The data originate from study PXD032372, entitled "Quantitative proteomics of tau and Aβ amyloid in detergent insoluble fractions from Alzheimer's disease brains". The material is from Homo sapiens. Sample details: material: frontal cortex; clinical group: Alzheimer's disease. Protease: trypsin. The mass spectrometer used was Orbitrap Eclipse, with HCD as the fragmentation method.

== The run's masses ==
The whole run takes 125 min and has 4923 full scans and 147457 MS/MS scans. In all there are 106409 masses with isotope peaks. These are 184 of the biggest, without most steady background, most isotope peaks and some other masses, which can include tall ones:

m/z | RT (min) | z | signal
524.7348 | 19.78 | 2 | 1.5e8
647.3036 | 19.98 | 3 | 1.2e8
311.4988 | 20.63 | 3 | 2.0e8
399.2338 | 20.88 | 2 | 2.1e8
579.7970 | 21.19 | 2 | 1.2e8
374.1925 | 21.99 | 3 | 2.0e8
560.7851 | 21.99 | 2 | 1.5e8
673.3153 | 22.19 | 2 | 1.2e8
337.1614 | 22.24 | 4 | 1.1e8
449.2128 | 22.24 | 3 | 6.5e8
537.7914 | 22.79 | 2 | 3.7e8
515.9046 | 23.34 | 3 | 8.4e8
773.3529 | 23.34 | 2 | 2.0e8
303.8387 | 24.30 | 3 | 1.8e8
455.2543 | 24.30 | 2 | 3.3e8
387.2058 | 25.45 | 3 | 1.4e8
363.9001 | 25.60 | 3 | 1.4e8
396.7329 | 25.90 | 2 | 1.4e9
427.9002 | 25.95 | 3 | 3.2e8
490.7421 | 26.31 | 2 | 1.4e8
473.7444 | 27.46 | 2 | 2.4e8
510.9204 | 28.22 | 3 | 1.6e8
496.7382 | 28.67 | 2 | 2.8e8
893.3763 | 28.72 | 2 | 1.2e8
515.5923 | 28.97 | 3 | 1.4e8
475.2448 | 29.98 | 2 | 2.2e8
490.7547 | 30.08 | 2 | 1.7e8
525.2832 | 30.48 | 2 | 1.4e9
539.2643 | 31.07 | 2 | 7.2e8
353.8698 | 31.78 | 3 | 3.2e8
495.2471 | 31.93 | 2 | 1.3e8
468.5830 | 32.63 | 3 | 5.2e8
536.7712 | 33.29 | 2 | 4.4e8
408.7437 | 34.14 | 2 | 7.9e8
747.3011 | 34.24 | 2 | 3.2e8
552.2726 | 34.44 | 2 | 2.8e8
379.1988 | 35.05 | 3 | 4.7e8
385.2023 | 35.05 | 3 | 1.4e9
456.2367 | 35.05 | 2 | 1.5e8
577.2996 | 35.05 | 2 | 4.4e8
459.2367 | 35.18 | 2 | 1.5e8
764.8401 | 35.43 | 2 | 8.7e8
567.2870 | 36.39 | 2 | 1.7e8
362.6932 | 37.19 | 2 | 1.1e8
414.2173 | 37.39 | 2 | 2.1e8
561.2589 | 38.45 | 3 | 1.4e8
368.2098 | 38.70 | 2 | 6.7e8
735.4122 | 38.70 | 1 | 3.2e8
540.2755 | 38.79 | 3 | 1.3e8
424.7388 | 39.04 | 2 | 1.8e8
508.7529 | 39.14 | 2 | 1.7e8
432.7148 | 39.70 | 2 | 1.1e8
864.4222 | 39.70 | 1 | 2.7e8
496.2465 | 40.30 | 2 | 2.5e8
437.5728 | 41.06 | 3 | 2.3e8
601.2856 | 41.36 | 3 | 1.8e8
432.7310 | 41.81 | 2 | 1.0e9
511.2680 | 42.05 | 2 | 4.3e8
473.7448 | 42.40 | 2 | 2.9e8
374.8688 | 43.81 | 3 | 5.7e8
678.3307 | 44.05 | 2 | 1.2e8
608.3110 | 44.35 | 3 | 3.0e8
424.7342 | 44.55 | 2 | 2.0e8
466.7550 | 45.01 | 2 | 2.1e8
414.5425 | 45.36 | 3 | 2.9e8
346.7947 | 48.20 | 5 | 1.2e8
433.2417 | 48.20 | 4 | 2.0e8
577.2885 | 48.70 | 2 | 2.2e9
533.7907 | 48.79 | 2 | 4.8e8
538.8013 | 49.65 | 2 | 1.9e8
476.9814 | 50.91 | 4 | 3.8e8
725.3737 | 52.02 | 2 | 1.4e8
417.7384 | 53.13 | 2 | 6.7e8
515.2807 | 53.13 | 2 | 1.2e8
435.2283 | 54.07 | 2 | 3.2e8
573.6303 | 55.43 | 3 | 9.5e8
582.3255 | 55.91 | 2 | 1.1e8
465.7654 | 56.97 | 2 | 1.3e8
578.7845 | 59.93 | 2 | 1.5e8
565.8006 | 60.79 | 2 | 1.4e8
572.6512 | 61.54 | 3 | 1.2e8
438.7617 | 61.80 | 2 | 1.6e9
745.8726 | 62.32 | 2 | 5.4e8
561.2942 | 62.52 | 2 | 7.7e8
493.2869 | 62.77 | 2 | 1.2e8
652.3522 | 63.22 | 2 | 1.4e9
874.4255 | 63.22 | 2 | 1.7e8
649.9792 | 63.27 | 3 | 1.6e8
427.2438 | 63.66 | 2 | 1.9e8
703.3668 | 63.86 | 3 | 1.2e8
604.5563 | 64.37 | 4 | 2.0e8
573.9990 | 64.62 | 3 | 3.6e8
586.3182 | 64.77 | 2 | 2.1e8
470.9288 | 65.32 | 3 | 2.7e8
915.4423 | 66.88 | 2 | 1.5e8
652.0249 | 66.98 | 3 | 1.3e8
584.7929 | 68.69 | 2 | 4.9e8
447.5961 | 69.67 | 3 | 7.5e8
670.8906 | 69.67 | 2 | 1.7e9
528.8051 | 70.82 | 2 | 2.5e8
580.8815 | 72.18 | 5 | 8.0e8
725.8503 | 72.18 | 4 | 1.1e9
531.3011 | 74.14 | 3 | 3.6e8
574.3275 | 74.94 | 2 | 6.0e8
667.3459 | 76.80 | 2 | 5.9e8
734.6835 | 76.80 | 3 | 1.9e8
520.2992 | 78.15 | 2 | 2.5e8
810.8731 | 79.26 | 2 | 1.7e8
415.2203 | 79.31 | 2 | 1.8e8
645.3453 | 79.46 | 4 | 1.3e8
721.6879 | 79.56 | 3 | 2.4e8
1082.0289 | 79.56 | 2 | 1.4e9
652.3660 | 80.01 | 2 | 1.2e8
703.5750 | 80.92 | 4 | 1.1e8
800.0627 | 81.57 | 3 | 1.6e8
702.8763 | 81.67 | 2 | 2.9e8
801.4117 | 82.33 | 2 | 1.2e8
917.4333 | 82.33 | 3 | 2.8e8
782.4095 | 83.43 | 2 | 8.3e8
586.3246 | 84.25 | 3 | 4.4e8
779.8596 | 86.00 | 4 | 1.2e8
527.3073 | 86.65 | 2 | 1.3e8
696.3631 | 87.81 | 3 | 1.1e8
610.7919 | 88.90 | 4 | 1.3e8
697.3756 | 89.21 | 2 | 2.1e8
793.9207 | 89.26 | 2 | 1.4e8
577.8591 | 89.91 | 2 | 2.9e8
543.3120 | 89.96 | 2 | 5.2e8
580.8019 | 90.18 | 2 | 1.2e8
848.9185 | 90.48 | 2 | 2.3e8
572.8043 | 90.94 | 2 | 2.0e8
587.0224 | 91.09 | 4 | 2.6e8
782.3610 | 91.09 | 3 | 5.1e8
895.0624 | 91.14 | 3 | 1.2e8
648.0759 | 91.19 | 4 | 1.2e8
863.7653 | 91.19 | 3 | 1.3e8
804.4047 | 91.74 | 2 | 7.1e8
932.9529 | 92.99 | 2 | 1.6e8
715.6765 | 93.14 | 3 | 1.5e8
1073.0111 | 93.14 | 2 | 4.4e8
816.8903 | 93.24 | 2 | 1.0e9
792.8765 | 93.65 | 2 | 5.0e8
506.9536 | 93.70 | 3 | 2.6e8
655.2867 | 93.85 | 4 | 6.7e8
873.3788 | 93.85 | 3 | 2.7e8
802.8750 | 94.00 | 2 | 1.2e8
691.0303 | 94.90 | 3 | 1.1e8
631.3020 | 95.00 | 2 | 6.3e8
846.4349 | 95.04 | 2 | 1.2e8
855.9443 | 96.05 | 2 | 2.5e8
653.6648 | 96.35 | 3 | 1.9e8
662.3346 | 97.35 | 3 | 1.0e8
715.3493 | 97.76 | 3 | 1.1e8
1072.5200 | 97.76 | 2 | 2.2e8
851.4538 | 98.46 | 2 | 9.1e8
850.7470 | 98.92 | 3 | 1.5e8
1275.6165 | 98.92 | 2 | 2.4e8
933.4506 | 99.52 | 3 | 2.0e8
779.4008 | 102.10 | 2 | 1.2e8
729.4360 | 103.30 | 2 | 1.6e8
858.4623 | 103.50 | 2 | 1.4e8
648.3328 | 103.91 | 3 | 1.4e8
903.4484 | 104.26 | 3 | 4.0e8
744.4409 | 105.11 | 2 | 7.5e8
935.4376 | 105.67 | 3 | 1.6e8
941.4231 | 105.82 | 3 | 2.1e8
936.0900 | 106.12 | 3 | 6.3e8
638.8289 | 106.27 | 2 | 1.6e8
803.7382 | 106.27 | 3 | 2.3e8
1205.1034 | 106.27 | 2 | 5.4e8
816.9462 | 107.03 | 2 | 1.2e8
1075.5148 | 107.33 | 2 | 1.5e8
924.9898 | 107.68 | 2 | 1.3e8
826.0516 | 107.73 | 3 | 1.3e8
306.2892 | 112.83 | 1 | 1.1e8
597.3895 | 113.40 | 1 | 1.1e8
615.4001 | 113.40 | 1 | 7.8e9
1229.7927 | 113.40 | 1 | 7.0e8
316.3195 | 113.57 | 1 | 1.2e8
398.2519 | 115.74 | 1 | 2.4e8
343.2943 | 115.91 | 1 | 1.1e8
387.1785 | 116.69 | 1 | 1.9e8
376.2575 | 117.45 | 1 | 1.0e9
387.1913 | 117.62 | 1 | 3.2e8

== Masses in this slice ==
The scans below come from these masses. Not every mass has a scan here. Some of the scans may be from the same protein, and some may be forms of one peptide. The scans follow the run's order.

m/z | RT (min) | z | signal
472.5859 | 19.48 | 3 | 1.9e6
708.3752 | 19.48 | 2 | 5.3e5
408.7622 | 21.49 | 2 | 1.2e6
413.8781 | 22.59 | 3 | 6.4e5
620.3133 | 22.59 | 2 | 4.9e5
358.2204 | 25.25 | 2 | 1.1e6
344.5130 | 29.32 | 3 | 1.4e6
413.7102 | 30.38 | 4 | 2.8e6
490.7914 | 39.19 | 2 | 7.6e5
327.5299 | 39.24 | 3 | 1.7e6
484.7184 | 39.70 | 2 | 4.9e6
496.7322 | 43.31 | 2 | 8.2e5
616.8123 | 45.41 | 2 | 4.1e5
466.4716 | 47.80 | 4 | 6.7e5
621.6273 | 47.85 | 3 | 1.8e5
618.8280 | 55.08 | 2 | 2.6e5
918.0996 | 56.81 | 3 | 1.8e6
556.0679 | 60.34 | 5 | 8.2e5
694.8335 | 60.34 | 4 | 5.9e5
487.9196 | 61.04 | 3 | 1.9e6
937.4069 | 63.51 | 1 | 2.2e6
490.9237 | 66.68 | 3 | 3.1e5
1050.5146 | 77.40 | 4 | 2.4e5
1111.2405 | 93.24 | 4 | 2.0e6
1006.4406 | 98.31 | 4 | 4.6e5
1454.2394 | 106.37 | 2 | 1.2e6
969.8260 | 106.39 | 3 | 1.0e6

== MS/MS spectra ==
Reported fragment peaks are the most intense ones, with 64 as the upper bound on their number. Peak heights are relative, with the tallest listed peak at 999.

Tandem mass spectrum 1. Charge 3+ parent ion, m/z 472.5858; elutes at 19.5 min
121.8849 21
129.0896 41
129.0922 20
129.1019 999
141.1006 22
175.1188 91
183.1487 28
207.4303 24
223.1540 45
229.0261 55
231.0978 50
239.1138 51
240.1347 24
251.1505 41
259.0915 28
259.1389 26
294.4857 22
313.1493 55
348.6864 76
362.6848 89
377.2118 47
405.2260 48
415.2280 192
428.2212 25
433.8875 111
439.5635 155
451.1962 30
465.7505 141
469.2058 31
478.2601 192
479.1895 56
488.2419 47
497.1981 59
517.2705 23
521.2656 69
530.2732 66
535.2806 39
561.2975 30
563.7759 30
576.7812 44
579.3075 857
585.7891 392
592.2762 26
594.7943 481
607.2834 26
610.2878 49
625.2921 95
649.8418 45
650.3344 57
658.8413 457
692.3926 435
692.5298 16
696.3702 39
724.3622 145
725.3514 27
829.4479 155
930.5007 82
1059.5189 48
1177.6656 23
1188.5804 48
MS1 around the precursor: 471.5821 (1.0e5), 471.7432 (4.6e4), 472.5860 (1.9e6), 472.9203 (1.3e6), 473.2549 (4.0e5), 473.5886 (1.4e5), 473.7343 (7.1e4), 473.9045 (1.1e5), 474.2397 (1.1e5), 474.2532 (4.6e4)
Fragment ions: 175.1188 -> y1+; 377.2118 -> y3+; 478.2601 -> y4+; 579.3075 -> y5+; 692.3926 -> y6+; 829.4479 -> y7+; 415.2280 -> y7++; 930.5007 -> y8+; 465.7505 -> y8++; 530.2732 -> y9++; 1188.5804 -> y10+; 594.7943 -> y10++; 658.8413 -> y11++; 439.5635 -> y11+++; 724.3622 -> b6+; 362.6848 -> b6++; 259.1389 -> y2-NH3+; 561.2975 -> y5-H2O+; 521.2656 -> y9-H2O++; 585.7891 -> y10-H2O++; 649.8418 -> y11-H2O++; 650.3344 -> y11-NH3++; 223.1540 -> internal-HI-CO; 231.0978 -> internal-ET; 239.1138 -> internal-TH; 251.1505 -> internal-HI; 259.0915 -> internal-EE; 497.1981 -> internal-EETH
Suggested sequence: VKEETHITTTTR, probability 99%

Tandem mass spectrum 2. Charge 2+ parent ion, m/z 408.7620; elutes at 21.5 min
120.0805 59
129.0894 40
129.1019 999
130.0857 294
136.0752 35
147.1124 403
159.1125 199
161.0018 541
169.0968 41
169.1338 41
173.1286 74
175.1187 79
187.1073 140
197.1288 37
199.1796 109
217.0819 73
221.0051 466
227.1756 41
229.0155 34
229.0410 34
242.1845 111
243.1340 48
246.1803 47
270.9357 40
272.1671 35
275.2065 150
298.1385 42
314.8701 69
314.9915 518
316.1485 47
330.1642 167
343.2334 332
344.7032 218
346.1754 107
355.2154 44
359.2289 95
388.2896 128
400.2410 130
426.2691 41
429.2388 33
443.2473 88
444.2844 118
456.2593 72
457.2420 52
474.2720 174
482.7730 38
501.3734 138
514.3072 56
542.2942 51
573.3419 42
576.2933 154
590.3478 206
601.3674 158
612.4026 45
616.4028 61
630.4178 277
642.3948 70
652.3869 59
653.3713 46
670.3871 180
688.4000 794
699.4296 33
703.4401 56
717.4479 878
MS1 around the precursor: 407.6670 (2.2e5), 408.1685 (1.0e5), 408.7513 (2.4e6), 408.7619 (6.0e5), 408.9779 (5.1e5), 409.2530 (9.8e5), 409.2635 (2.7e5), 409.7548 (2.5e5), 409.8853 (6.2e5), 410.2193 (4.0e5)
Fragment ions: 147.1124 -> y1+; 275.2065 -> y2+; 388.2896 -> y3+; 501.3734 -> y4+; 630.4178 -> y5+; 717.4479 -> y6+; 359.2289 -> y6++; 187.1073 -> b2+; 316.1485 -> b3+; 429.2388 -> b4+; 129.1019 -> y1-H2O+; 130.0857 -> y1-NH3+; 612.4026 -> y5-H2O+; 699.4296 -> y6-H2O+; 169.0968 -> b2-H2O+; 298.1385 -> b3-H2O+; 159.1125 -> a2+; 330.1642 -> internal-SEI; 443.2473 -> internal-SEIL
Suggested sequence: VSEILKK, probability 99%
Probably mixed in: KPFTPVK, 2+, precursor 408.75. Ions: 246.1803 -> y2+; 343.2334 -> y3+; 474.2720 -> b4+; 670.3871 -> b6+; 688.4000 -> y6+

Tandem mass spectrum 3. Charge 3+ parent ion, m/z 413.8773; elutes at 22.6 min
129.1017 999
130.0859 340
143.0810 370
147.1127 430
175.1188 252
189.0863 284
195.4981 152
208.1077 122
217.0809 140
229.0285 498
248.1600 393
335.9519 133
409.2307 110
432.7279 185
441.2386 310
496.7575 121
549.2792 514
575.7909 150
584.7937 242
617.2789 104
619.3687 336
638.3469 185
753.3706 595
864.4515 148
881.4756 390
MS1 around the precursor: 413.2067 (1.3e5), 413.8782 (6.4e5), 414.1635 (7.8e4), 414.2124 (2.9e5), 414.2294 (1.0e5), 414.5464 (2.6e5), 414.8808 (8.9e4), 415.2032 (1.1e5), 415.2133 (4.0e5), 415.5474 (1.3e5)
Fragment ions: 147.1127 -> y1+; 248.1600 -> y2+; 638.3469 -> y5+; 753.3706 -> y6+; 881.4756 -> y7+; 441.2386 -> y7++; 549.2792 -> y9++; 584.7937 -> y10++; 143.0810 -> b2+; 129.1017 -> y1-H2O+; 130.0859 -> y1-NH3+; 864.4515 -> y7-NH3+; 432.7279 -> y7-NH3++; 496.7575 -> y8-H2O++; 575.7909 -> y10-H2O++; 189.0863 -> internal-SE-CO; 217.0809 -> internal-SE
Suggested sequence: AASEKDYNLTK, probability 99%

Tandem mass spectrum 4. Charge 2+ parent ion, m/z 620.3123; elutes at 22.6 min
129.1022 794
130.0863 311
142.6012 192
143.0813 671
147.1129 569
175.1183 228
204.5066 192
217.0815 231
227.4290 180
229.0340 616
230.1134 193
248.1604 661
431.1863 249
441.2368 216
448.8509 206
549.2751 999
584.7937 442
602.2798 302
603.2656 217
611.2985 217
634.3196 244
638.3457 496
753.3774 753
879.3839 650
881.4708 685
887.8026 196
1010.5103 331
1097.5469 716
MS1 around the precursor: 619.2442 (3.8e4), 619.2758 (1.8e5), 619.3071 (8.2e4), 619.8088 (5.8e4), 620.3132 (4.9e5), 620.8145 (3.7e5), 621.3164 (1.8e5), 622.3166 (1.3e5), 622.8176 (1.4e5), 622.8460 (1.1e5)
The same neutral mass as scan 3, in a different charge state and at about the same time. The peaks in common include that scan's y1+, y2+, y5+, y6+, y7+, y7++, y9++ and y10++.
Fragment ions: 147.1129 -> y1+; 248.1604 -> y2+; 638.3457 -> y5+; 753.3774 -> y6+; 881.4708 -> y7+; 441.2368 -> y7++; 1010.5103 -> y8+; 1097.5469 -> y9+; 549.2751 -> y9++; 584.7937 -> y10++; 143.0813 -> b2+; 230.1134 -> b3+; 602.2798 -> b6+; 879.3839 -> b8+; 129.1022 -> y1-H2O+; 130.0863 -> y1-NH3+; 431.1863 -> b8-H2O++; 217.0815 -> internal-SE
Suggested sequence: AASEKDYNLTK, probability 99%

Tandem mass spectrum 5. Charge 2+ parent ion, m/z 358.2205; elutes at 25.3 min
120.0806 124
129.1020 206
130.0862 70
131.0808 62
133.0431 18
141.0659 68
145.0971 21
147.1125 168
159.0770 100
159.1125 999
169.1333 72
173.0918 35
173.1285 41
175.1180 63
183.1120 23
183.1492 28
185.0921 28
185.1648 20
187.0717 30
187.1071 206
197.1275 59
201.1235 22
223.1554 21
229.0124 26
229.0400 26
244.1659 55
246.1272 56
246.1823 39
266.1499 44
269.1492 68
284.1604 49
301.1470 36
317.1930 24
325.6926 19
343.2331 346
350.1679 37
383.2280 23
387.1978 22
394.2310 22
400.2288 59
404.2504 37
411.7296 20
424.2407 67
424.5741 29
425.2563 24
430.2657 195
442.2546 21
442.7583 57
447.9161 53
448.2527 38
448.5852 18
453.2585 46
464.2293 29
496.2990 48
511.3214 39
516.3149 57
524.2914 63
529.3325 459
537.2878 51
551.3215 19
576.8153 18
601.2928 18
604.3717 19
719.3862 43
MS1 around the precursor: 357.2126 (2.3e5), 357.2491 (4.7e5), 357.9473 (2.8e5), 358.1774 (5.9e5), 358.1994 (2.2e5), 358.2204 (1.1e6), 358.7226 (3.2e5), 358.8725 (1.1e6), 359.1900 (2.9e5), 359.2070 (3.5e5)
Fragment ions: 147.1125 -> y1+; 246.1823 -> y2+; 343.2331 -> y3+; 430.2657 -> y4+; 529.3325 -> y5+; 187.1071 -> b2+; 129.1020 -> y1-H2O+; 130.0862 -> y1-NH3+; 511.3214 -> y5-H2O+; 551.3215 -> b6-H2O+; 159.1125 -> a2+; 169.1333 -> internal-PV-CO; 185.0921 -> internal-SP; 197.1275 -> internal-PV; 266.1499 -> internal-VSP-H2O; 284.1604 -> internal-VSP; 383.2280 -> internal-VVSP
Suggested sequence: SVVSPVK, probability 98%

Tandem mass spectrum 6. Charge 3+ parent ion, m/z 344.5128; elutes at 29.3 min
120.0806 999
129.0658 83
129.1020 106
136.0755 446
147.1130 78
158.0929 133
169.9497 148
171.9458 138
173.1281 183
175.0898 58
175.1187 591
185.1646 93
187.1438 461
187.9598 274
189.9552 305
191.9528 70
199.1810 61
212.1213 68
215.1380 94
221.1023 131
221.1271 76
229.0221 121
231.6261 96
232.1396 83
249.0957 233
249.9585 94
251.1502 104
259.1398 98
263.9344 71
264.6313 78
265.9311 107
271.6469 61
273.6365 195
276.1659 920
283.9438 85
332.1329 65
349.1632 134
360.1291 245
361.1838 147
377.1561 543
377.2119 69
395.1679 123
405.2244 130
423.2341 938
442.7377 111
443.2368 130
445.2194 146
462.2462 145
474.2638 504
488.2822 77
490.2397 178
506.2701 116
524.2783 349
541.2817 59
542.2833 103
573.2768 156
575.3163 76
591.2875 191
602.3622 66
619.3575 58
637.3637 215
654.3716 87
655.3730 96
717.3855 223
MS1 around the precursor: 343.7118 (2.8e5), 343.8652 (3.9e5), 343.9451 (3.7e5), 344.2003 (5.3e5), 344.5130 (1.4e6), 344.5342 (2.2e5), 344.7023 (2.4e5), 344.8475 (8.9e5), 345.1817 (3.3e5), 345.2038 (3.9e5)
Fragment ions: 175.1187 -> y1+; 276.1659 -> y2+; 423.2341 -> y3+; 212.1213 -> y3++; 524.2783 -> y4+; 637.3637 -> y5+; 395.1679 -> b3+; 158.0929 -> y1-NH3+; 259.1398 -> y2-NH3+; 405.2244 -> y3-H2O+; 506.2701 -> y4-H2O+; 619.3575 -> y5-H2O+; 442.7377 -> y7-H2O++; 443.2368 -> y7-NH3++; 377.1561 -> b3-H2O+; 490.2397 -> b4-H2O+; 591.2875 -> b5-H2O+; 187.1438 -> internal-LT-CO; 215.1380 -> internal-LT; 251.1502 -> internal-HL; 120.0806 -> immonium F
Suggested sequence: EQHLTFTR, probability 99%

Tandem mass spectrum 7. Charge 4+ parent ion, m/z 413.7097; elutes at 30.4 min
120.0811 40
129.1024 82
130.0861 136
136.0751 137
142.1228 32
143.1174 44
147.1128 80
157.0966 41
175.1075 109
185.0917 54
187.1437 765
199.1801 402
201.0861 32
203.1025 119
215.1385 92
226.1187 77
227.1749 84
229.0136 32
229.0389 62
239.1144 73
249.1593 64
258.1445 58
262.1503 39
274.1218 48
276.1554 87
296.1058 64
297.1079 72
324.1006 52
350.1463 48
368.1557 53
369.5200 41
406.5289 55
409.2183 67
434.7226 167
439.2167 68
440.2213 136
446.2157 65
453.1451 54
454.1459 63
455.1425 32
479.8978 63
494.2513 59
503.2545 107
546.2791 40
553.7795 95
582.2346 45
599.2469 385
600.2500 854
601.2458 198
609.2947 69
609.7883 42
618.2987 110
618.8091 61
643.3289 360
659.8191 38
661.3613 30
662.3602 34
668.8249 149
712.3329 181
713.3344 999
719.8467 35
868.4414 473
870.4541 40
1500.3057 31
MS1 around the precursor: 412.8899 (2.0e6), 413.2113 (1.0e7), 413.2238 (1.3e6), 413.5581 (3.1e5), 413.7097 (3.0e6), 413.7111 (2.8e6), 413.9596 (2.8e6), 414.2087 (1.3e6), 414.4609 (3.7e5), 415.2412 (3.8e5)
Fragment ions: 262.1503 -> y2+; 409.2183 -> y3+; 643.3289 -> y5+; 868.4414 -> y7+; 434.7226 -> y7++; 503.2545 -> y8++; 369.5200 -> y9+++; 618.2987 -> y10++; 668.8249 -> y11++; 446.2157 -> y11+++; 479.8978 -> y12+++; 215.1385 -> b2+; 546.2791 -> b5+; 553.7795 -> b10++; 494.2513 -> y8-H2O++; 609.2947 -> y10-H2O++; 609.7883 -> y10-NH3++; 659.8191 -> y11-H2O++; 187.1437 -> a2+; 350.1463 -> internal-ETH-H2O; 368.1557 -> internal-ETH; 120.0811 -> immonium F
Suggested sequence: TLTTETHPQPHFSR, probability 99%

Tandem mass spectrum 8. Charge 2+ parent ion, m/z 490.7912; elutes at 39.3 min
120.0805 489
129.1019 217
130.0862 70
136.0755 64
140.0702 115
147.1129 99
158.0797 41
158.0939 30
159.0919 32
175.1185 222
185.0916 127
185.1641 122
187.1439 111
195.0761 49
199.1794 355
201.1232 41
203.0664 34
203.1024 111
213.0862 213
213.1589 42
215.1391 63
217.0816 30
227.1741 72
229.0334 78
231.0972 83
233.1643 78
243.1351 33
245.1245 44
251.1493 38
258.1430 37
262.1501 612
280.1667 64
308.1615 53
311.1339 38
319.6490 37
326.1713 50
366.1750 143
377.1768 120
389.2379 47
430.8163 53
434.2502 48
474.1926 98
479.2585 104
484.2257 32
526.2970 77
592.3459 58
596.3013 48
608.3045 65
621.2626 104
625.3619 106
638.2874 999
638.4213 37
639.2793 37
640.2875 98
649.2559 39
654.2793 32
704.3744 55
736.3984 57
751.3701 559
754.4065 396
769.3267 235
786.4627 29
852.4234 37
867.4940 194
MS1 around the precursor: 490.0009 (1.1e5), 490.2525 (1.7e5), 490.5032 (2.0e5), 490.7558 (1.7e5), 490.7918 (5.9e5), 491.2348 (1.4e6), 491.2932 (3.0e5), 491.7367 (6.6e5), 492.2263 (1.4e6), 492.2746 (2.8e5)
Fragment ions: 147.1129 -> y1+; 389.2379 -> y3+; 526.2970 -> y4+; 625.3619 -> y5+; 754.4065 -> y6+; 867.4940 -> y7+; 434.2502 -> y7++; 227.1741 -> b2+; 592.3459 -> b5+; 129.1019 -> y1-H2O+; 130.0862 -> y1-NH3+; 258.1430 -> y2-H2O+; 736.3984 -> y6-H2O+; 199.1794 -> a2+; 366.1750 -> internal-EVH; 479.2585 -> internal-IEVH
Suggested sequence: IIEVHIEK, probability 99%
Probably mixed in: ETLFNDSR, 2+, precursor 491.23. Ions: 175.1185 -> y1+; 231.0972 -> b2+; 262.1501 -> y2+; 377.1768 -> y3+; 638.2874 -> y5+; 751.3701 -> y6+; 852.4234 -> y7+

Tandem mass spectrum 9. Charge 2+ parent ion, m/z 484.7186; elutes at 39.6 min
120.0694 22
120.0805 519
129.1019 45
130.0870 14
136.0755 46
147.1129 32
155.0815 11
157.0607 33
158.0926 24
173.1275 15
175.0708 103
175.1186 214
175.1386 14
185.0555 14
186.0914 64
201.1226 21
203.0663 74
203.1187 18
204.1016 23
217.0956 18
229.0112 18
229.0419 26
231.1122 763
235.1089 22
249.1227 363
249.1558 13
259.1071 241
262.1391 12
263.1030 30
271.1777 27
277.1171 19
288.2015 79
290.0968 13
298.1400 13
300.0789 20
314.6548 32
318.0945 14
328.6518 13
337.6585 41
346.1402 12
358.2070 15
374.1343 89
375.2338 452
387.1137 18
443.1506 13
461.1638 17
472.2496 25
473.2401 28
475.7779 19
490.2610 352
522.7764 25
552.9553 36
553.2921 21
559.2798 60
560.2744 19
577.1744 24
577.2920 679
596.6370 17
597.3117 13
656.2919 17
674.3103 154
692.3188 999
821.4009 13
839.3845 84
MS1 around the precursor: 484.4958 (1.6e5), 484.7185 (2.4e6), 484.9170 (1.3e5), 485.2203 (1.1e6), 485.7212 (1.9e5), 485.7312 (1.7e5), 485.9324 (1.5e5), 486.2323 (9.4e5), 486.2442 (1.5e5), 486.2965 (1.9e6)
Fragment ions: 175.1186 -> y1+; 288.2015 -> y2+; 375.2338 -> y3+; 490.2610 -> y4+; 577.2920 -> y5+; 692.3188 -> y6+; 839.3845 -> y7+; 277.1171 -> b2+; 158.0926 -> y1-NH3+; 271.1777 -> y2-NH3+; 358.2070 -> y3-NH3+; 472.2496 -> y4-H2O+; 559.2798 -> y5-H2O+; 674.3103 -> y6-H2O+; 337.6585 -> y6-H2O++; 259.1071 -> b2-H2O+; 374.1343 -> b3-H2O+; 461.1638 -> b4-H2O+; 249.1227 -> a2+; 173.1275 -> internal-SL-CO; 175.0708 -> internal-DS-CO; 185.0555 -> internal-DS-H2O; 201.1226 -> internal-SL; 203.0663 -> internal-DS; 235.1089 -> internal-FD-CO; 263.1030 -> internal-FD; 290.0968 -> internal-SDS; 300.0789 -> internal-DSD-H2O; 318.0945 -> internal-DSD; 120.0805 -> immonium F
Suggested sequence: EFDSDSLR, probability 99%

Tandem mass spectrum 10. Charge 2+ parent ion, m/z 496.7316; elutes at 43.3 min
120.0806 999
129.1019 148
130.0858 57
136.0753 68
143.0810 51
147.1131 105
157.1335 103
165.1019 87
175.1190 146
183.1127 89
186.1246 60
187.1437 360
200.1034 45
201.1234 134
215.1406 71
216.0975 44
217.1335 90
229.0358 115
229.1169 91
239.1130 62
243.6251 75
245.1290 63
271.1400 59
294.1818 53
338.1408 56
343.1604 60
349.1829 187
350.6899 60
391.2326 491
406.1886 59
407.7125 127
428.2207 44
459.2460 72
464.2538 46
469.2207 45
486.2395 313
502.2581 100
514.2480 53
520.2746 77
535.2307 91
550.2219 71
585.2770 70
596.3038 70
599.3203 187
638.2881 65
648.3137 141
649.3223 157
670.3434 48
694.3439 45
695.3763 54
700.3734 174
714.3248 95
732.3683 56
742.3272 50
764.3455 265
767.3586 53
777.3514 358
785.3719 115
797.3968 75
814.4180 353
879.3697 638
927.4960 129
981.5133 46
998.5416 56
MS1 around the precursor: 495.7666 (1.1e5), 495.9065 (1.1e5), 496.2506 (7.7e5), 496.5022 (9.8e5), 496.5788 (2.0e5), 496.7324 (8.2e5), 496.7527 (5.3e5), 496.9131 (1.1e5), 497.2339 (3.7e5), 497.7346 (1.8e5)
Fragment ions: 147.1131 -> y1+; 294.1818 -> y2+; 391.2326 -> y3+; 520.2746 -> y4+; 649.3223 -> y5+; 764.3455 -> y6+; 879.3697 -> y7+; 229.1169 -> b2+; 129.1019 -> y1-H2O+; 130.0858 -> y1-NH3+; 502.2581 -> y4-H2O+; 201.1234 -> a2+; 120.0806 -> immonium F
Suggested sequence: IDDEEPFK, probability 99%
Probably mixed in: FQTHAEAQAAINTLHSSR, 4+, precursor 496.25. Ions: 175.1190 -> y1+; 349.1829 -> y3+; 486.2395 -> y4+; 585.2770 -> b5+; 599.3203 -> y5+; 700.3734 -> y6+; 814.4180 -> y7+; 927.4960 -> y8+; 998.5416 -> y9+

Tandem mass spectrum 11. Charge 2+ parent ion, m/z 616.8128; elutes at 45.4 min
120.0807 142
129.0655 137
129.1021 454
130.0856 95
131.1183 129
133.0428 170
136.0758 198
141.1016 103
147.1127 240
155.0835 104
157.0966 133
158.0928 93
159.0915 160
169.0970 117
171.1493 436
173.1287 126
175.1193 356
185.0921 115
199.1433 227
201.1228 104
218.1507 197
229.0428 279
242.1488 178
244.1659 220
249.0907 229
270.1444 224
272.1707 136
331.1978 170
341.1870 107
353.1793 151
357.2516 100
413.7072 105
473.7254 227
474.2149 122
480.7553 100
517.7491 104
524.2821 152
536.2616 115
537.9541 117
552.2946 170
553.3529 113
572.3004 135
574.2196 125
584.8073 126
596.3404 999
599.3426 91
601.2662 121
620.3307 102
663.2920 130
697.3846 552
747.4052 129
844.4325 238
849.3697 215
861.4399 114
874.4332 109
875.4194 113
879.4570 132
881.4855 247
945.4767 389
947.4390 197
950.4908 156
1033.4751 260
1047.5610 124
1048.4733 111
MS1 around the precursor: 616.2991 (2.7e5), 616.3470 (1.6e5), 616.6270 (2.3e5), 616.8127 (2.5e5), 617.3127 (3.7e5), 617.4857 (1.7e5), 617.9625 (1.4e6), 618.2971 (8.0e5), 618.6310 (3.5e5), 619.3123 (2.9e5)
Fragment ions: 147.1127 -> y1+; 244.1659 -> y2+; 331.1978 -> y3+; 596.3404 -> y6+; 697.3846 -> y7+; 844.4325 -> y8+; 945.4767 -> y9+; 129.1021 -> y1-H2O+; 130.0856 -> y1-NH3+; 413.7072 -> y8-H2O++; 270.1444 -> b3-H2O+; 353.1793 -> internal-PPAS
Suggested sequence: SSITM(ox)TPPASPK, probability 99%

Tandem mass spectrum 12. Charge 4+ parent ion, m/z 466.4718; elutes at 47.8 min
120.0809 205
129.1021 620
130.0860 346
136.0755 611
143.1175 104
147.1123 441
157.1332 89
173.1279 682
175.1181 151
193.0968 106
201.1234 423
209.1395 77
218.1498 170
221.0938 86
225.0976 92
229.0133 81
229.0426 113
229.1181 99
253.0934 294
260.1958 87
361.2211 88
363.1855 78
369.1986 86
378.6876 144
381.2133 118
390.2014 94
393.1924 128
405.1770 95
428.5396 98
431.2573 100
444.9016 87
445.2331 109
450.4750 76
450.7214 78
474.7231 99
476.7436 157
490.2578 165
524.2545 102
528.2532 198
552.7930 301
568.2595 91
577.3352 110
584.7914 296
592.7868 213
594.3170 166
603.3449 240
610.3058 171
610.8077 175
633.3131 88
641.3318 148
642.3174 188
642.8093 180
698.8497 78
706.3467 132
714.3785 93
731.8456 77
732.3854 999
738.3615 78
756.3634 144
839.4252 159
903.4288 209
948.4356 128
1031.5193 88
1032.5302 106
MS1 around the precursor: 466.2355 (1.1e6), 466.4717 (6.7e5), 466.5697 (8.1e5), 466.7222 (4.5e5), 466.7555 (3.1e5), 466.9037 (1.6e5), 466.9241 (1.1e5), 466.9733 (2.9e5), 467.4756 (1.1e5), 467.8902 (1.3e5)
Fragment ions: 147.1123 -> y1+; 260.1958 -> y2+; 431.2573 -> y4+; 594.3170 -> y5+; 948.4356 -> y8+; 474.7231 -> y8++; 524.2545 -> y9++; 592.7868 -> y10++; 129.1021 -> y1-H2O+; 130.0860 -> y1-NH3+; 405.1770 -> b4-CH4SO+; 450.4750 -> parent-CH4SO++++; 136.0755 -> immonium Y; 450.7214 -> parent-CH4SO++++ 13C
Suggested sequence: M(ox)GYTPLHVGC(cam)HYGNIK, probability 90%
Probably mixed in: LDHKFDLM(ox)YAK, 3+, precursor 466.23. Ions: 218.1498 -> y2+; 229.1181 -> b2+; 381.2133 -> y3+; 641.3318 -> y5+; 756.3634 -> b6+; 903.4288 -> y7+; 1031.5193 -> y8+

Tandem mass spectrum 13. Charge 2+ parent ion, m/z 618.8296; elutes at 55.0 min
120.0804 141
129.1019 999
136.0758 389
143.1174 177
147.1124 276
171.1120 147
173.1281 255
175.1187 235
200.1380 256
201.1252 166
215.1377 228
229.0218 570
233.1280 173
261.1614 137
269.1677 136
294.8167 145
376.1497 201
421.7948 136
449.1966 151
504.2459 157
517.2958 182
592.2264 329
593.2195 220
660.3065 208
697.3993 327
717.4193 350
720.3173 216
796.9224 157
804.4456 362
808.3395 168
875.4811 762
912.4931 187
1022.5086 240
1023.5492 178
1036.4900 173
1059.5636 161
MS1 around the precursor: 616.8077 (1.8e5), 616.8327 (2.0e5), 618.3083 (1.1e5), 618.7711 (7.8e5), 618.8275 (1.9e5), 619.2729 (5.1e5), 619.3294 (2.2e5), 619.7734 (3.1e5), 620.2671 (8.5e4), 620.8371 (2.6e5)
Fragment ions: 147.1124 -> y1+; 517.2958 -> y5+; 717.4193 -> y7+; 804.4456 -> y8+; 875.4811 -> y9+; 1022.5086 -> y10+; 215.1377 -> b2+; 129.1019 -> y1-H2O+; 1059.5636 -> y11-CH4SO+
Suggested sequence: ITM(ox)ASSLSSPVK, probability 99%

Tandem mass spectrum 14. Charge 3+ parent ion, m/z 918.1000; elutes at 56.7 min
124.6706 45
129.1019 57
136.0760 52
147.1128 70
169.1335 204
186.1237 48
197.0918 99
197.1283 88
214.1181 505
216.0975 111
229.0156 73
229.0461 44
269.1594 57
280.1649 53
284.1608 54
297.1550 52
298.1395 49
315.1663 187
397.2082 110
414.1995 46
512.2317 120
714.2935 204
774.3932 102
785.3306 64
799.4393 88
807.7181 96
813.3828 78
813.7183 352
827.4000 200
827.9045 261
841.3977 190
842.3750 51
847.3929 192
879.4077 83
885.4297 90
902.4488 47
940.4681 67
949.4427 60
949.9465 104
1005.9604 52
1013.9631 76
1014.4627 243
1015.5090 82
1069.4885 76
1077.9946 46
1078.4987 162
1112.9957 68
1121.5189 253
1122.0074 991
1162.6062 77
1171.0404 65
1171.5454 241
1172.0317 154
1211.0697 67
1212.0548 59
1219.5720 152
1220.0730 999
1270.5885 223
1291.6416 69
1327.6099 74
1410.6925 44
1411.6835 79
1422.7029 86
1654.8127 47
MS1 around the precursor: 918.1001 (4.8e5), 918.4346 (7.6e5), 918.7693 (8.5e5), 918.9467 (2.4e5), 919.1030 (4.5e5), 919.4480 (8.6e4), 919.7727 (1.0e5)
Fragment ions: 147.1128 -> y1+; 397.2082 -> y3+; 512.2317 -> y4+; 714.2935 -> y6+; 940.4681 -> y8+; 1410.6925 -> y13+; 827.4000 -> y15++; 949.4427 -> y17++; 1013.9631 -> y18++; 1077.9946 -> y19++; 1121.5189 -> y20++; 1171.0404 -> y21++; 1219.5720 -> y22++; 813.3828 -> y22+++; 214.1181 -> b2+; 315.1663 -> b3+; 129.1019 -> y1-H2O+; 1069.4885 -> y19-NH3++; 1112.9957 -> y20-NH3++; 1211.0697 -> y22-NH3++; 197.0918 -> b2-NH3+; 297.1550 -> b3-H2O+; 298.1395 -> b3-NH3+; 186.1237 -> a2+; 284.1608 -> internal-PVS; 136.0760 -> immonium Y; 827.9045 -> y15++ 13C; 949.9465 -> y17++ 13C
Suggested sequence: VNTPVSQEEDSRPSSAQLISDDSYK, probability 99%

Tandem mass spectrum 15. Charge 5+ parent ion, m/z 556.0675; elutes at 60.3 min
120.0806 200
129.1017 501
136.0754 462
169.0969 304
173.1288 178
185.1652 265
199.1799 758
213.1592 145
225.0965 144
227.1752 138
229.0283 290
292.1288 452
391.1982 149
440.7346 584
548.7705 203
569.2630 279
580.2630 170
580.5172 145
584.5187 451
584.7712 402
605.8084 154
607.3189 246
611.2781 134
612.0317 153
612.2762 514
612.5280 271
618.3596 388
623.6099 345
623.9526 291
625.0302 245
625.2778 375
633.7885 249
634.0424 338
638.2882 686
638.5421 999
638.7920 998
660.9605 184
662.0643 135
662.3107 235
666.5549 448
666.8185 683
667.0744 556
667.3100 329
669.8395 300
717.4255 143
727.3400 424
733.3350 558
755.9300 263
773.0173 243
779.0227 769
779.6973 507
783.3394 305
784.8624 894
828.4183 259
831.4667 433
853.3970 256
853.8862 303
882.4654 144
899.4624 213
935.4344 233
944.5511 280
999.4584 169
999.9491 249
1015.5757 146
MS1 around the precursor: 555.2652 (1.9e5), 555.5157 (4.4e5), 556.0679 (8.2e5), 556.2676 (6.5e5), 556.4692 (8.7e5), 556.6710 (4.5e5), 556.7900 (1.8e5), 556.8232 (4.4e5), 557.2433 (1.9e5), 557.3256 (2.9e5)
Fragment ions: 611.2781 -> y5+; 440.7346 -> y7++; 548.7705 -> y9++; 669.8395 -> y11++; 727.3400 -> y12++; 784.8624 -> y13++; 853.3970 -> y14++; 569.2630 -> y14+++; 623.6099 -> y15+++; 733.3350 -> y18+++; 779.0227 -> y19+++; 227.1752 -> b2+; 662.3107 -> b11++; 199.1799 -> a2+; 136.0754 -> immonium Y
Suggested sequence: LLSQHSIEYHDDELSELRGESYR, probability 99%

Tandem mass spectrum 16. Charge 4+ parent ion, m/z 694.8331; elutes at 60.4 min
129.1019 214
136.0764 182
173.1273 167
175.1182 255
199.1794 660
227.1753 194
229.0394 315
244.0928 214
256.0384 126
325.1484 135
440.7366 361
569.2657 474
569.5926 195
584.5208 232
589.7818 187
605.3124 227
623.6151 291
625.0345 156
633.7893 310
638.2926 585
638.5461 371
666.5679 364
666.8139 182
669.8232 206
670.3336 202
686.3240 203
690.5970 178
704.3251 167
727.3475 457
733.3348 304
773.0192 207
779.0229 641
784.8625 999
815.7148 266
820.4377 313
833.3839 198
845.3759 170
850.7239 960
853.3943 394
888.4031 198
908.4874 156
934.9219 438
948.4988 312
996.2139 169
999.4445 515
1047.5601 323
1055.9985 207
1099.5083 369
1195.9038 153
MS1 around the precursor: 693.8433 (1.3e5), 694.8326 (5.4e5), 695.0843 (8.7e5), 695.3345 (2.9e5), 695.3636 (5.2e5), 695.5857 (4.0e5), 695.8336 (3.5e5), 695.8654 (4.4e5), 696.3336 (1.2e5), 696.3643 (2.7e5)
Same neutral mass as scan 15, at another charge and at about the same time. The peaks in common include scan 15's y11++, y12++, y13++, y14++, y14+++, y15+++, y18+++ and y19+++.
Fragment ions: 175.1182 -> y1+; 440.7366 -> y7++; 605.3124 -> y10++; 669.8232 -> y11++; 727.3475 -> y12++; 784.8625 -> y13++; 853.3943 -> y14++; 569.2657 -> y14+++; 934.9219 -> y15++; 623.6151 -> y15+++; 999.4445 -> y16++; 1055.9985 -> y17++; 704.3251 -> y17+++; 1099.5083 -> y18++; 733.3348 -> y18+++; 779.0229 -> y19+++; 850.7239 -> y21+++; 638.2926 -> y21++++; 888.4031 -> y22+++; 227.1753 -> b2+; 908.4874 -> b8+; 199.1794 -> a2+; 136.0764 -> immonium Y; 638.5461 -> y21++++ 13C
Suggested sequence: LLSQHSIEYHDDELSELRGESYR, probability 99%

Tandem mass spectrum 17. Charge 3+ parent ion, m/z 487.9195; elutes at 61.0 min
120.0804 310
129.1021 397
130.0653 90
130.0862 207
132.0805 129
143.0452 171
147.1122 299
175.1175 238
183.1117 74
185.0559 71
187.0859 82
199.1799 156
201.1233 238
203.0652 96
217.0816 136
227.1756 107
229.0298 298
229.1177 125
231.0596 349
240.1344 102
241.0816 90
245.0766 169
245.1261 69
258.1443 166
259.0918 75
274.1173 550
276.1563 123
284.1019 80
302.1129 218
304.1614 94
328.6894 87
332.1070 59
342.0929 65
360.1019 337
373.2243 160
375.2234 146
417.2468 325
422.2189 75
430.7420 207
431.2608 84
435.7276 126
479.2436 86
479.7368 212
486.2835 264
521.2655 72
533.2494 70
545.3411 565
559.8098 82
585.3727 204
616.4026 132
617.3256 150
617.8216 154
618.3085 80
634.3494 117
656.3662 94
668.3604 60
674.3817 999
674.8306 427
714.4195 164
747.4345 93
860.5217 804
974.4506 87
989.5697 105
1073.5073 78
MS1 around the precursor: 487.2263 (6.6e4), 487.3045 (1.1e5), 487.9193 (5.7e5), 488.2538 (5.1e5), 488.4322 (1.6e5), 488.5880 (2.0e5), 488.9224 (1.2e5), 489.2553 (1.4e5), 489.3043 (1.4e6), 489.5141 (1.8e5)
Against scan 10, the neutral mass is about 469.29 Da heavier. Recurring here: that scan's b2+ and y1+. Moved by the same mass: that scan's y3+ to 860.5217 (y7+ here), y4+ to 989.5697 (y8+ here).
Fragment ions: 147.1122 -> y1+; 276.1563 -> y2+; 375.2234 -> y3+; 616.4026 -> y5+; 860.5217 -> y7+; 989.5697 -> y8+; 559.8098 -> y9++; 617.3256 -> y10++; 674.8306 -> y11++; 229.1177 -> b2+; 974.4506 -> b8+; 129.1021 -> y1-H2O+; 130.0862 -> y1-NH3+; 258.1443 -> y2-H2O+; 486.2835 -> y8-H2O++; 201.1233 -> a2+; 342.0929 -> internal-DDE-H2O; 360.1019 -> internal-DDE; 373.2243 -> internal-PFK; 585.3727 -> internal-PFKIV; 714.4195 -> internal-PFKIVE; 120.0804 -> immonium F; 617.8216 -> y10++ 13C
Suggested sequence: IDDEEPFKIVEK, probability 99%

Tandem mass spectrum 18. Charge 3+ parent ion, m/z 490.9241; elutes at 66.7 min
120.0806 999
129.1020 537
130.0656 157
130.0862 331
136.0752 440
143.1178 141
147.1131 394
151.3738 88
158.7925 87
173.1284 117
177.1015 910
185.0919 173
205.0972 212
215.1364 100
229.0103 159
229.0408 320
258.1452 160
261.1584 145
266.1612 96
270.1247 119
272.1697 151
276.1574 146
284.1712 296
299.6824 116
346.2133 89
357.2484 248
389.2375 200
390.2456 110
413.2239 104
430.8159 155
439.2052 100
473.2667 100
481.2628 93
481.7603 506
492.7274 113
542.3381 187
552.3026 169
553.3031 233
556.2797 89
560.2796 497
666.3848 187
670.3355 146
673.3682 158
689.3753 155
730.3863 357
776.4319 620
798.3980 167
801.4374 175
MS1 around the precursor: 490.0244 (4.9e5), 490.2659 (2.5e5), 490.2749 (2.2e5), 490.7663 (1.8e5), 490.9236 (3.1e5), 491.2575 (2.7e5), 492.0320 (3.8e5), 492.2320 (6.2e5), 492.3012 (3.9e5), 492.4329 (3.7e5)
Fragment ions: 147.1131 -> y1+; 284.1712 -> y2+; 560.2796 -> y4+; 673.3682 -> y5+; 730.3863 -> y6+; 801.4374 -> y7+; 670.3355 -> b6+; 798.3980 -> b8+; 129.1020 -> y1-H2O+; 130.0862 -> y1-NH3+; 266.1612 -> y2-H2O+; 270.1247 -> b5-H2O++; 185.0919 -> a2+; 120.0806 -> immonium F
Suggested sequence: DPSKELAGLFEHK, probability 99%

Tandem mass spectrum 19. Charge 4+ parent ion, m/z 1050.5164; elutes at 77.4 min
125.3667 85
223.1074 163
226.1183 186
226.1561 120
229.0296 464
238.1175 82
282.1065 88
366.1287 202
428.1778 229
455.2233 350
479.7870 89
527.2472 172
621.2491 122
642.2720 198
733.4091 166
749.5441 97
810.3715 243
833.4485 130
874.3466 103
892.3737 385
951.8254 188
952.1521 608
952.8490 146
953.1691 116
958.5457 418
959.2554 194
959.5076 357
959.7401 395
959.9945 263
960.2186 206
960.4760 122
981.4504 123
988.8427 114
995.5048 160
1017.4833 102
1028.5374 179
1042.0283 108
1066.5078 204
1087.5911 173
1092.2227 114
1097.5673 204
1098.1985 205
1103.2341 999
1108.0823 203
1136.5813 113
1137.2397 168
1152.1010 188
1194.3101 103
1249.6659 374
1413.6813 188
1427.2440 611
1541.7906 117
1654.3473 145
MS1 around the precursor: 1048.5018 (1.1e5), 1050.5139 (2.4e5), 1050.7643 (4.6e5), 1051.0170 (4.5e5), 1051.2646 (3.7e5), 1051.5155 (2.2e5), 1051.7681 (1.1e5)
Fragment ions: 733.4091 -> y7+; 958.5457 -> y9+; 479.7870 -> y9++; 1087.5911 -> y10+; 995.5048 -> y18++; 1108.0823 -> y20++; 1249.6659 -> y23++; 833.4485 -> y23+++; 1427.2440 -> y26++; 951.8254 -> y26+++; 1541.7906 -> y28++; 1654.3473 -> y30++; 1103.2341 -> y30+++; 366.1287 -> b3+; 621.2491 -> b6+; 892.3737 -> b9+; 874.3466 -> b9-H2O+; 223.1074 -> a2+; 226.1183 -> internal-PQ; 226.1561 -> internal-PK; 428.1778 -> internal-PSAGD; 455.2233 -> internal-PQTQ; 527.2472 -> internal-PSAGDV; 952.1521 -> y26+++ 13C
Suggested sequence: SYDPSAGDVPQTQPEEPVSPKPSPTFMELEPKPTTSSIK, probability 90%

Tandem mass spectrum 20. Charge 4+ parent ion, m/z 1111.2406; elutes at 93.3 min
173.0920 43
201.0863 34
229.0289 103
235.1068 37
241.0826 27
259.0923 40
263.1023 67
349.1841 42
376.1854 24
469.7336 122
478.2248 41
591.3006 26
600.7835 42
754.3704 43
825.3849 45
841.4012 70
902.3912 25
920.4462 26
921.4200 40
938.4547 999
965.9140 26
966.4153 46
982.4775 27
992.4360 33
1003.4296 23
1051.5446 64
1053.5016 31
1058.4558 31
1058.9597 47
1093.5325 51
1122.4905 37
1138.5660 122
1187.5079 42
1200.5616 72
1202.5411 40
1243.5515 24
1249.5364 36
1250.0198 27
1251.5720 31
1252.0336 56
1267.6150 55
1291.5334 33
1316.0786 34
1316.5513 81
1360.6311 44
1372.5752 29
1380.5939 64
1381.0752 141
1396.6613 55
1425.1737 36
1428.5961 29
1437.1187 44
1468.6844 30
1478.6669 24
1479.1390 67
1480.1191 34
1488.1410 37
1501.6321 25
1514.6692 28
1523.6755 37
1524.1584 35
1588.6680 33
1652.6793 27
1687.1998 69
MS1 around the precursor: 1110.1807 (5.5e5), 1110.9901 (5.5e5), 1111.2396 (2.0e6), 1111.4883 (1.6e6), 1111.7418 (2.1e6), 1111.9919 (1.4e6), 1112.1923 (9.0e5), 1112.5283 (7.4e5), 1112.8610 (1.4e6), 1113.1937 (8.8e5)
Fragment ions: 349.1841 -> y3+; 478.2248 -> y4+; 591.3006 -> y5+; 754.3704 -> y6+; 841.4012 -> y7+; 938.4547 -> y8+; 469.7336 -> y8++; 1051.5446 -> y9+; 1138.5660 -> y10+; 1267.6150 -> y11+; 1396.6613 -> y12+; 263.1023 -> b2+; 376.1854 -> b3+; 982.4775 -> b8+; 1053.5016 -> b9+; 1200.5616 -> b10+; 600.7835 -> b10++; 966.4153 -> b16++; 1058.9597 -> b18++; 1187.5079 -> b20++; 1252.0336 -> b21++; 1316.5513 -> b22++; 1381.0752 -> b23++; 1488.1410 -> b25++; 992.4360 -> b25+++; 1523.6755 -> b26++; 1652.6793 -> b28++; 920.4462 -> y8-H2O+; 921.4200 -> y8-NH3+; 1372.5752 -> b23-NH3++; 1428.5961 -> b24-H2O++; 1479.1390 -> b25-H2O++; 1514.6692 -> b26-H2O++; 1687.1998 -> b29-H2O++; 235.1068 -> a2+; 173.0920 -> internal-TA; 201.0863 -> internal-AE; 241.0826 -> internal-EE-H2O; 259.0923 -> internal-EE
Suggested sequence: DFLPEKHDAFPC(cam)SEEQ(deam)GQQEEEELTAEESLPSYLESSR, probability 30% or DFLPEKHDAFPC(cam)SEEQGQQ(deam)EEEELTAEESLPSYLESSR, probability 20% or DFLPEKHDAFPC(cam)SEEQGQ(deam)QEEEELTAEESLPSYLESSR, probability 15% or DFLPEKHDAFPC(cam)SEEQGQQEEEELTAEESLPSYLESSR via the M+1 peak, probability 15%

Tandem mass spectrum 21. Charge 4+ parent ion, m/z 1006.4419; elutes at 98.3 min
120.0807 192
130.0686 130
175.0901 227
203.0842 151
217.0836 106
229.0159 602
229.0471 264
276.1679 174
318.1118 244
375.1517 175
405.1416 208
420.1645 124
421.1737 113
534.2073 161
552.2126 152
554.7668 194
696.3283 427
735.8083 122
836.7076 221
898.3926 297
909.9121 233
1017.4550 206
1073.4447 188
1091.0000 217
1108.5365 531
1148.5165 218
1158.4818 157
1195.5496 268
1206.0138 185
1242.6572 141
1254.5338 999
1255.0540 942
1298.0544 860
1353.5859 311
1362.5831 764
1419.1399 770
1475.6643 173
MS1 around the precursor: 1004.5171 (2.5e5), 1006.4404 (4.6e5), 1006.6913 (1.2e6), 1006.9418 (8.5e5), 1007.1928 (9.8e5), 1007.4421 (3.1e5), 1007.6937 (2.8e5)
Fragment ions: 276.1679 -> y2+; 696.3283 -> y6+; 898.3926 -> y8+; 1108.5365 -> y10+; 554.7668 -> y10++; 1195.5496 -> y11+; 909.9121 -> y16++; 1017.4550 -> y18++; 1091.0000 -> y19++; 1148.5165 -> y20++; 1206.0138 -> y21++; 1254.5338 -> y22++; 836.7076 -> y22+++; 1298.0544 -> y23++; 1362.5831 -> y24++; 1419.1399 -> y25++; 1475.6643 -> y26++; 203.0842 -> b2+; 318.1118 -> b3+; 405.1416 -> b4+; 552.2126 -> b5+; 1073.4447 -> b10+; 1353.5859 -> y24-H2O++; 534.2073 -> b5-H2O+; 175.0901 -> a2+; 217.0836 -> internal-TD; 375.1517 -> internal-GTDT; 421.1737 -> internal-ADSF; 120.0807 -> immonium F
Suggested sequence: MADSFFGTDTILESPDDFSQHDQDKSPLSDSGFETR, probability 99%

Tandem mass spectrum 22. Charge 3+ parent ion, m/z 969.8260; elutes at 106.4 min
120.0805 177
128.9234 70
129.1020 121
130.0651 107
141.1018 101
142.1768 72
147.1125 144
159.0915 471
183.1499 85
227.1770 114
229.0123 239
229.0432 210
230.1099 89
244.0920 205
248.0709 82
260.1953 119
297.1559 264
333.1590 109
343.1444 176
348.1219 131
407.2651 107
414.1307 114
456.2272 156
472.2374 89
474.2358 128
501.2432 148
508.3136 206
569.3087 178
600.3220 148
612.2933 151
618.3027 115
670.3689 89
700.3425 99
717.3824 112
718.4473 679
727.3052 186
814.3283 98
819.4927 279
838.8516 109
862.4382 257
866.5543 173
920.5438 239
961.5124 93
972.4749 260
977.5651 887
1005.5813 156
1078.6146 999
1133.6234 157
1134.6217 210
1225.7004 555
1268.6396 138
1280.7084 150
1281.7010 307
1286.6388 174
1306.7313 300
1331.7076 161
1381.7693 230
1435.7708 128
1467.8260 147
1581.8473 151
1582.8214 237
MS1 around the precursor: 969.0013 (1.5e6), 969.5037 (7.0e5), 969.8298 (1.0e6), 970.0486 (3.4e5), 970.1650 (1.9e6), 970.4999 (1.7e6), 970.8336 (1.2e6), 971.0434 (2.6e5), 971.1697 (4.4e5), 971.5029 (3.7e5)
Fragment ions: 147.1125 -> y1+; 260.1953 -> y2+; 407.2651 -> y3+; 508.3136 -> y4+; 718.4473 -> y6+; 819.4927 -> y7+; 920.5438 -> y8+; 977.5651 -> y9+; 1078.6146 -> y10+; 1306.7313 -> y12+; 1435.7708 -> y13+; 227.1770 -> b2+; 474.2358 -> b4+; 1286.6388 -> b13+; 129.1020 -> y1-H2O+; 456.2272 -> b4-H2O+; 569.3087 -> b5-H2O+; 670.3689 -> b6-H2O+; 972.4749 -> b10-H2O+; 1268.6396 -> b13-H2O+; 248.0709 -> internal-C(cam)S; 297.1559 -> internal-PAQ; 727.3052 -> internal-PAQWED; 120.0805 -> immonium F; 159.0915 -> immonium W
Suggested sequence: LLC(cam)SITGGTSPAQWEDITGTTPLTFIK, probability 99%

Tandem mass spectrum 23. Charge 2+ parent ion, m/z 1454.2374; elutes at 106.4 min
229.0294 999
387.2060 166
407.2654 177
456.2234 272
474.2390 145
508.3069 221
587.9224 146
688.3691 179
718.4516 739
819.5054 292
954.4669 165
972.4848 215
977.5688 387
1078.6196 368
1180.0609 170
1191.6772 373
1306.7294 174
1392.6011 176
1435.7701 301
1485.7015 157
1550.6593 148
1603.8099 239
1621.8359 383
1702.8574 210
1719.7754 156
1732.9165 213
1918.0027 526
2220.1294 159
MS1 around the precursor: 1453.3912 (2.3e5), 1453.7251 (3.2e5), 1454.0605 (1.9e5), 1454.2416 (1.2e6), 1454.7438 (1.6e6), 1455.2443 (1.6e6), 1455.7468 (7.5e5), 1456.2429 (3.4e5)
Same neutral mass as scan 22, at another charge and at about the same time. The peaks in common include scan 22's y3+, y4+, y6+, y7+, y9+, y10+, y12+ and y13+.
Fragment ions: 407.2654 -> y3+; 508.3069 -> y4+; 718.4516 -> y6+; 819.5054 -> y7+; 977.5688 -> y9+; 1078.6196 -> y10+; 1306.7294 -> y12+; 1435.7701 -> y13+; 1621.8359 -> y14+; 1918.0027 -> y17+; 2220.1294 -> y21+; 387.2060 -> b3+; 474.2390 -> b4+; 688.3691 -> b6+; 456.2234 -> b4-H2O+; 972.4848 -> b10-H2O+
Suggested sequence: LLC(cam)SITGGTSPAQWEDITGTTPLTFIK, probability 99%

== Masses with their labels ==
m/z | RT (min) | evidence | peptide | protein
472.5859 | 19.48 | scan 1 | VKEETHITTTTR | ANK3
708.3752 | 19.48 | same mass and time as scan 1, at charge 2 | VKEETHITTTTR | ANK3
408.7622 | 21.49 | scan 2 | VSEILKK | ANK3
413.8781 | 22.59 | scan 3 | AASEKDYNLTK | ANK3
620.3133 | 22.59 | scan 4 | AASEKDYNLTK | ANK3
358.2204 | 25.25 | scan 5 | SVVSPVK | ANK3
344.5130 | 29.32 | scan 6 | EQHLTFTR | ANK3
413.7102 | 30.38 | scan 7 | TLTTETHPQPHFSR | ANK3
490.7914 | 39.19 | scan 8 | IIEVHIEK | ANK3
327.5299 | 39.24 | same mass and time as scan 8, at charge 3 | IIEVHIEK | ANK3
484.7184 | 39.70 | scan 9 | EFDSDSLR | ANK3
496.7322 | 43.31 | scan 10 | IDDEEPFK | ANK3
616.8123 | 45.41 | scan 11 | SSITM(ox)TPPASPK | ANK3
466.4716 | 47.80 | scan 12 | M(ox)GYTPLHVGC(cam)HYGNIK | ANK3
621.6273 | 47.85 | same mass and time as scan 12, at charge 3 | M(ox)GYTPLHVGC(cam)HYGNIK | ANK3
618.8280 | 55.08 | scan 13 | ITM(ox)ASSLSSPVK | ANK3
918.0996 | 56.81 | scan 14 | VNTPVSQEEDSRPSSAQLISDDSYK | ANK3
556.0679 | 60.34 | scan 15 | LLSQHSIEYHDDELSELRGESYR | ANK3
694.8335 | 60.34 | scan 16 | LLSQHSIEYHDDELSELRGESYR | ANK3
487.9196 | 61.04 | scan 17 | IDDEEPFKIVEK | ANK3
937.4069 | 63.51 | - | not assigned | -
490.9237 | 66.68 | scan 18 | DPSKELAGLFEHK | ANK3
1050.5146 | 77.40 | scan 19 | SYDPSAGDVPQTQPEEPVSPKPSPTFMELEPKPTTSSIK | ANK3
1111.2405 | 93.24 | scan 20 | DFLPEKHDAFPC(cam)SEEQ(deam)GQQEEEELTAEESLPSYLESSR (modification uncertain) | ANK3
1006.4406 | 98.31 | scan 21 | MADSFFGTDTILESPDDFSQHDQDKSPLSDSGFETR | ANK3
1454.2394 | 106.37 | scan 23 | LLC(cam)SITGGTSPAQWEDITGTTPLTFIK | ANK3
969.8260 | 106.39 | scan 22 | LLC(cam)SITGGTSPAQWEDITGTTPLTFIK | ANK3

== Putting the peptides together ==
- Scans 1, 2, 3, 4, 5, 6, 7, 8, 9, 10, 11, 12, 13, 14, 15, 16, 17, 18, 19, 20, 21, 22 and 23: 20 peptides of Ankyrin-3 (ANK3, Q12955). These scans cover residues 729-744, 946-961, 1244-1270, 1637-1648, 1677-1683, 1694-1705, 1858-1871, 1939-1950, 1958-1964, 2022-2032, 2098-2133, 2175-2213, 2240-2251, 2285-2297, 2329-2336, 2374-2436 and 2440-2462 of its 4377 residues.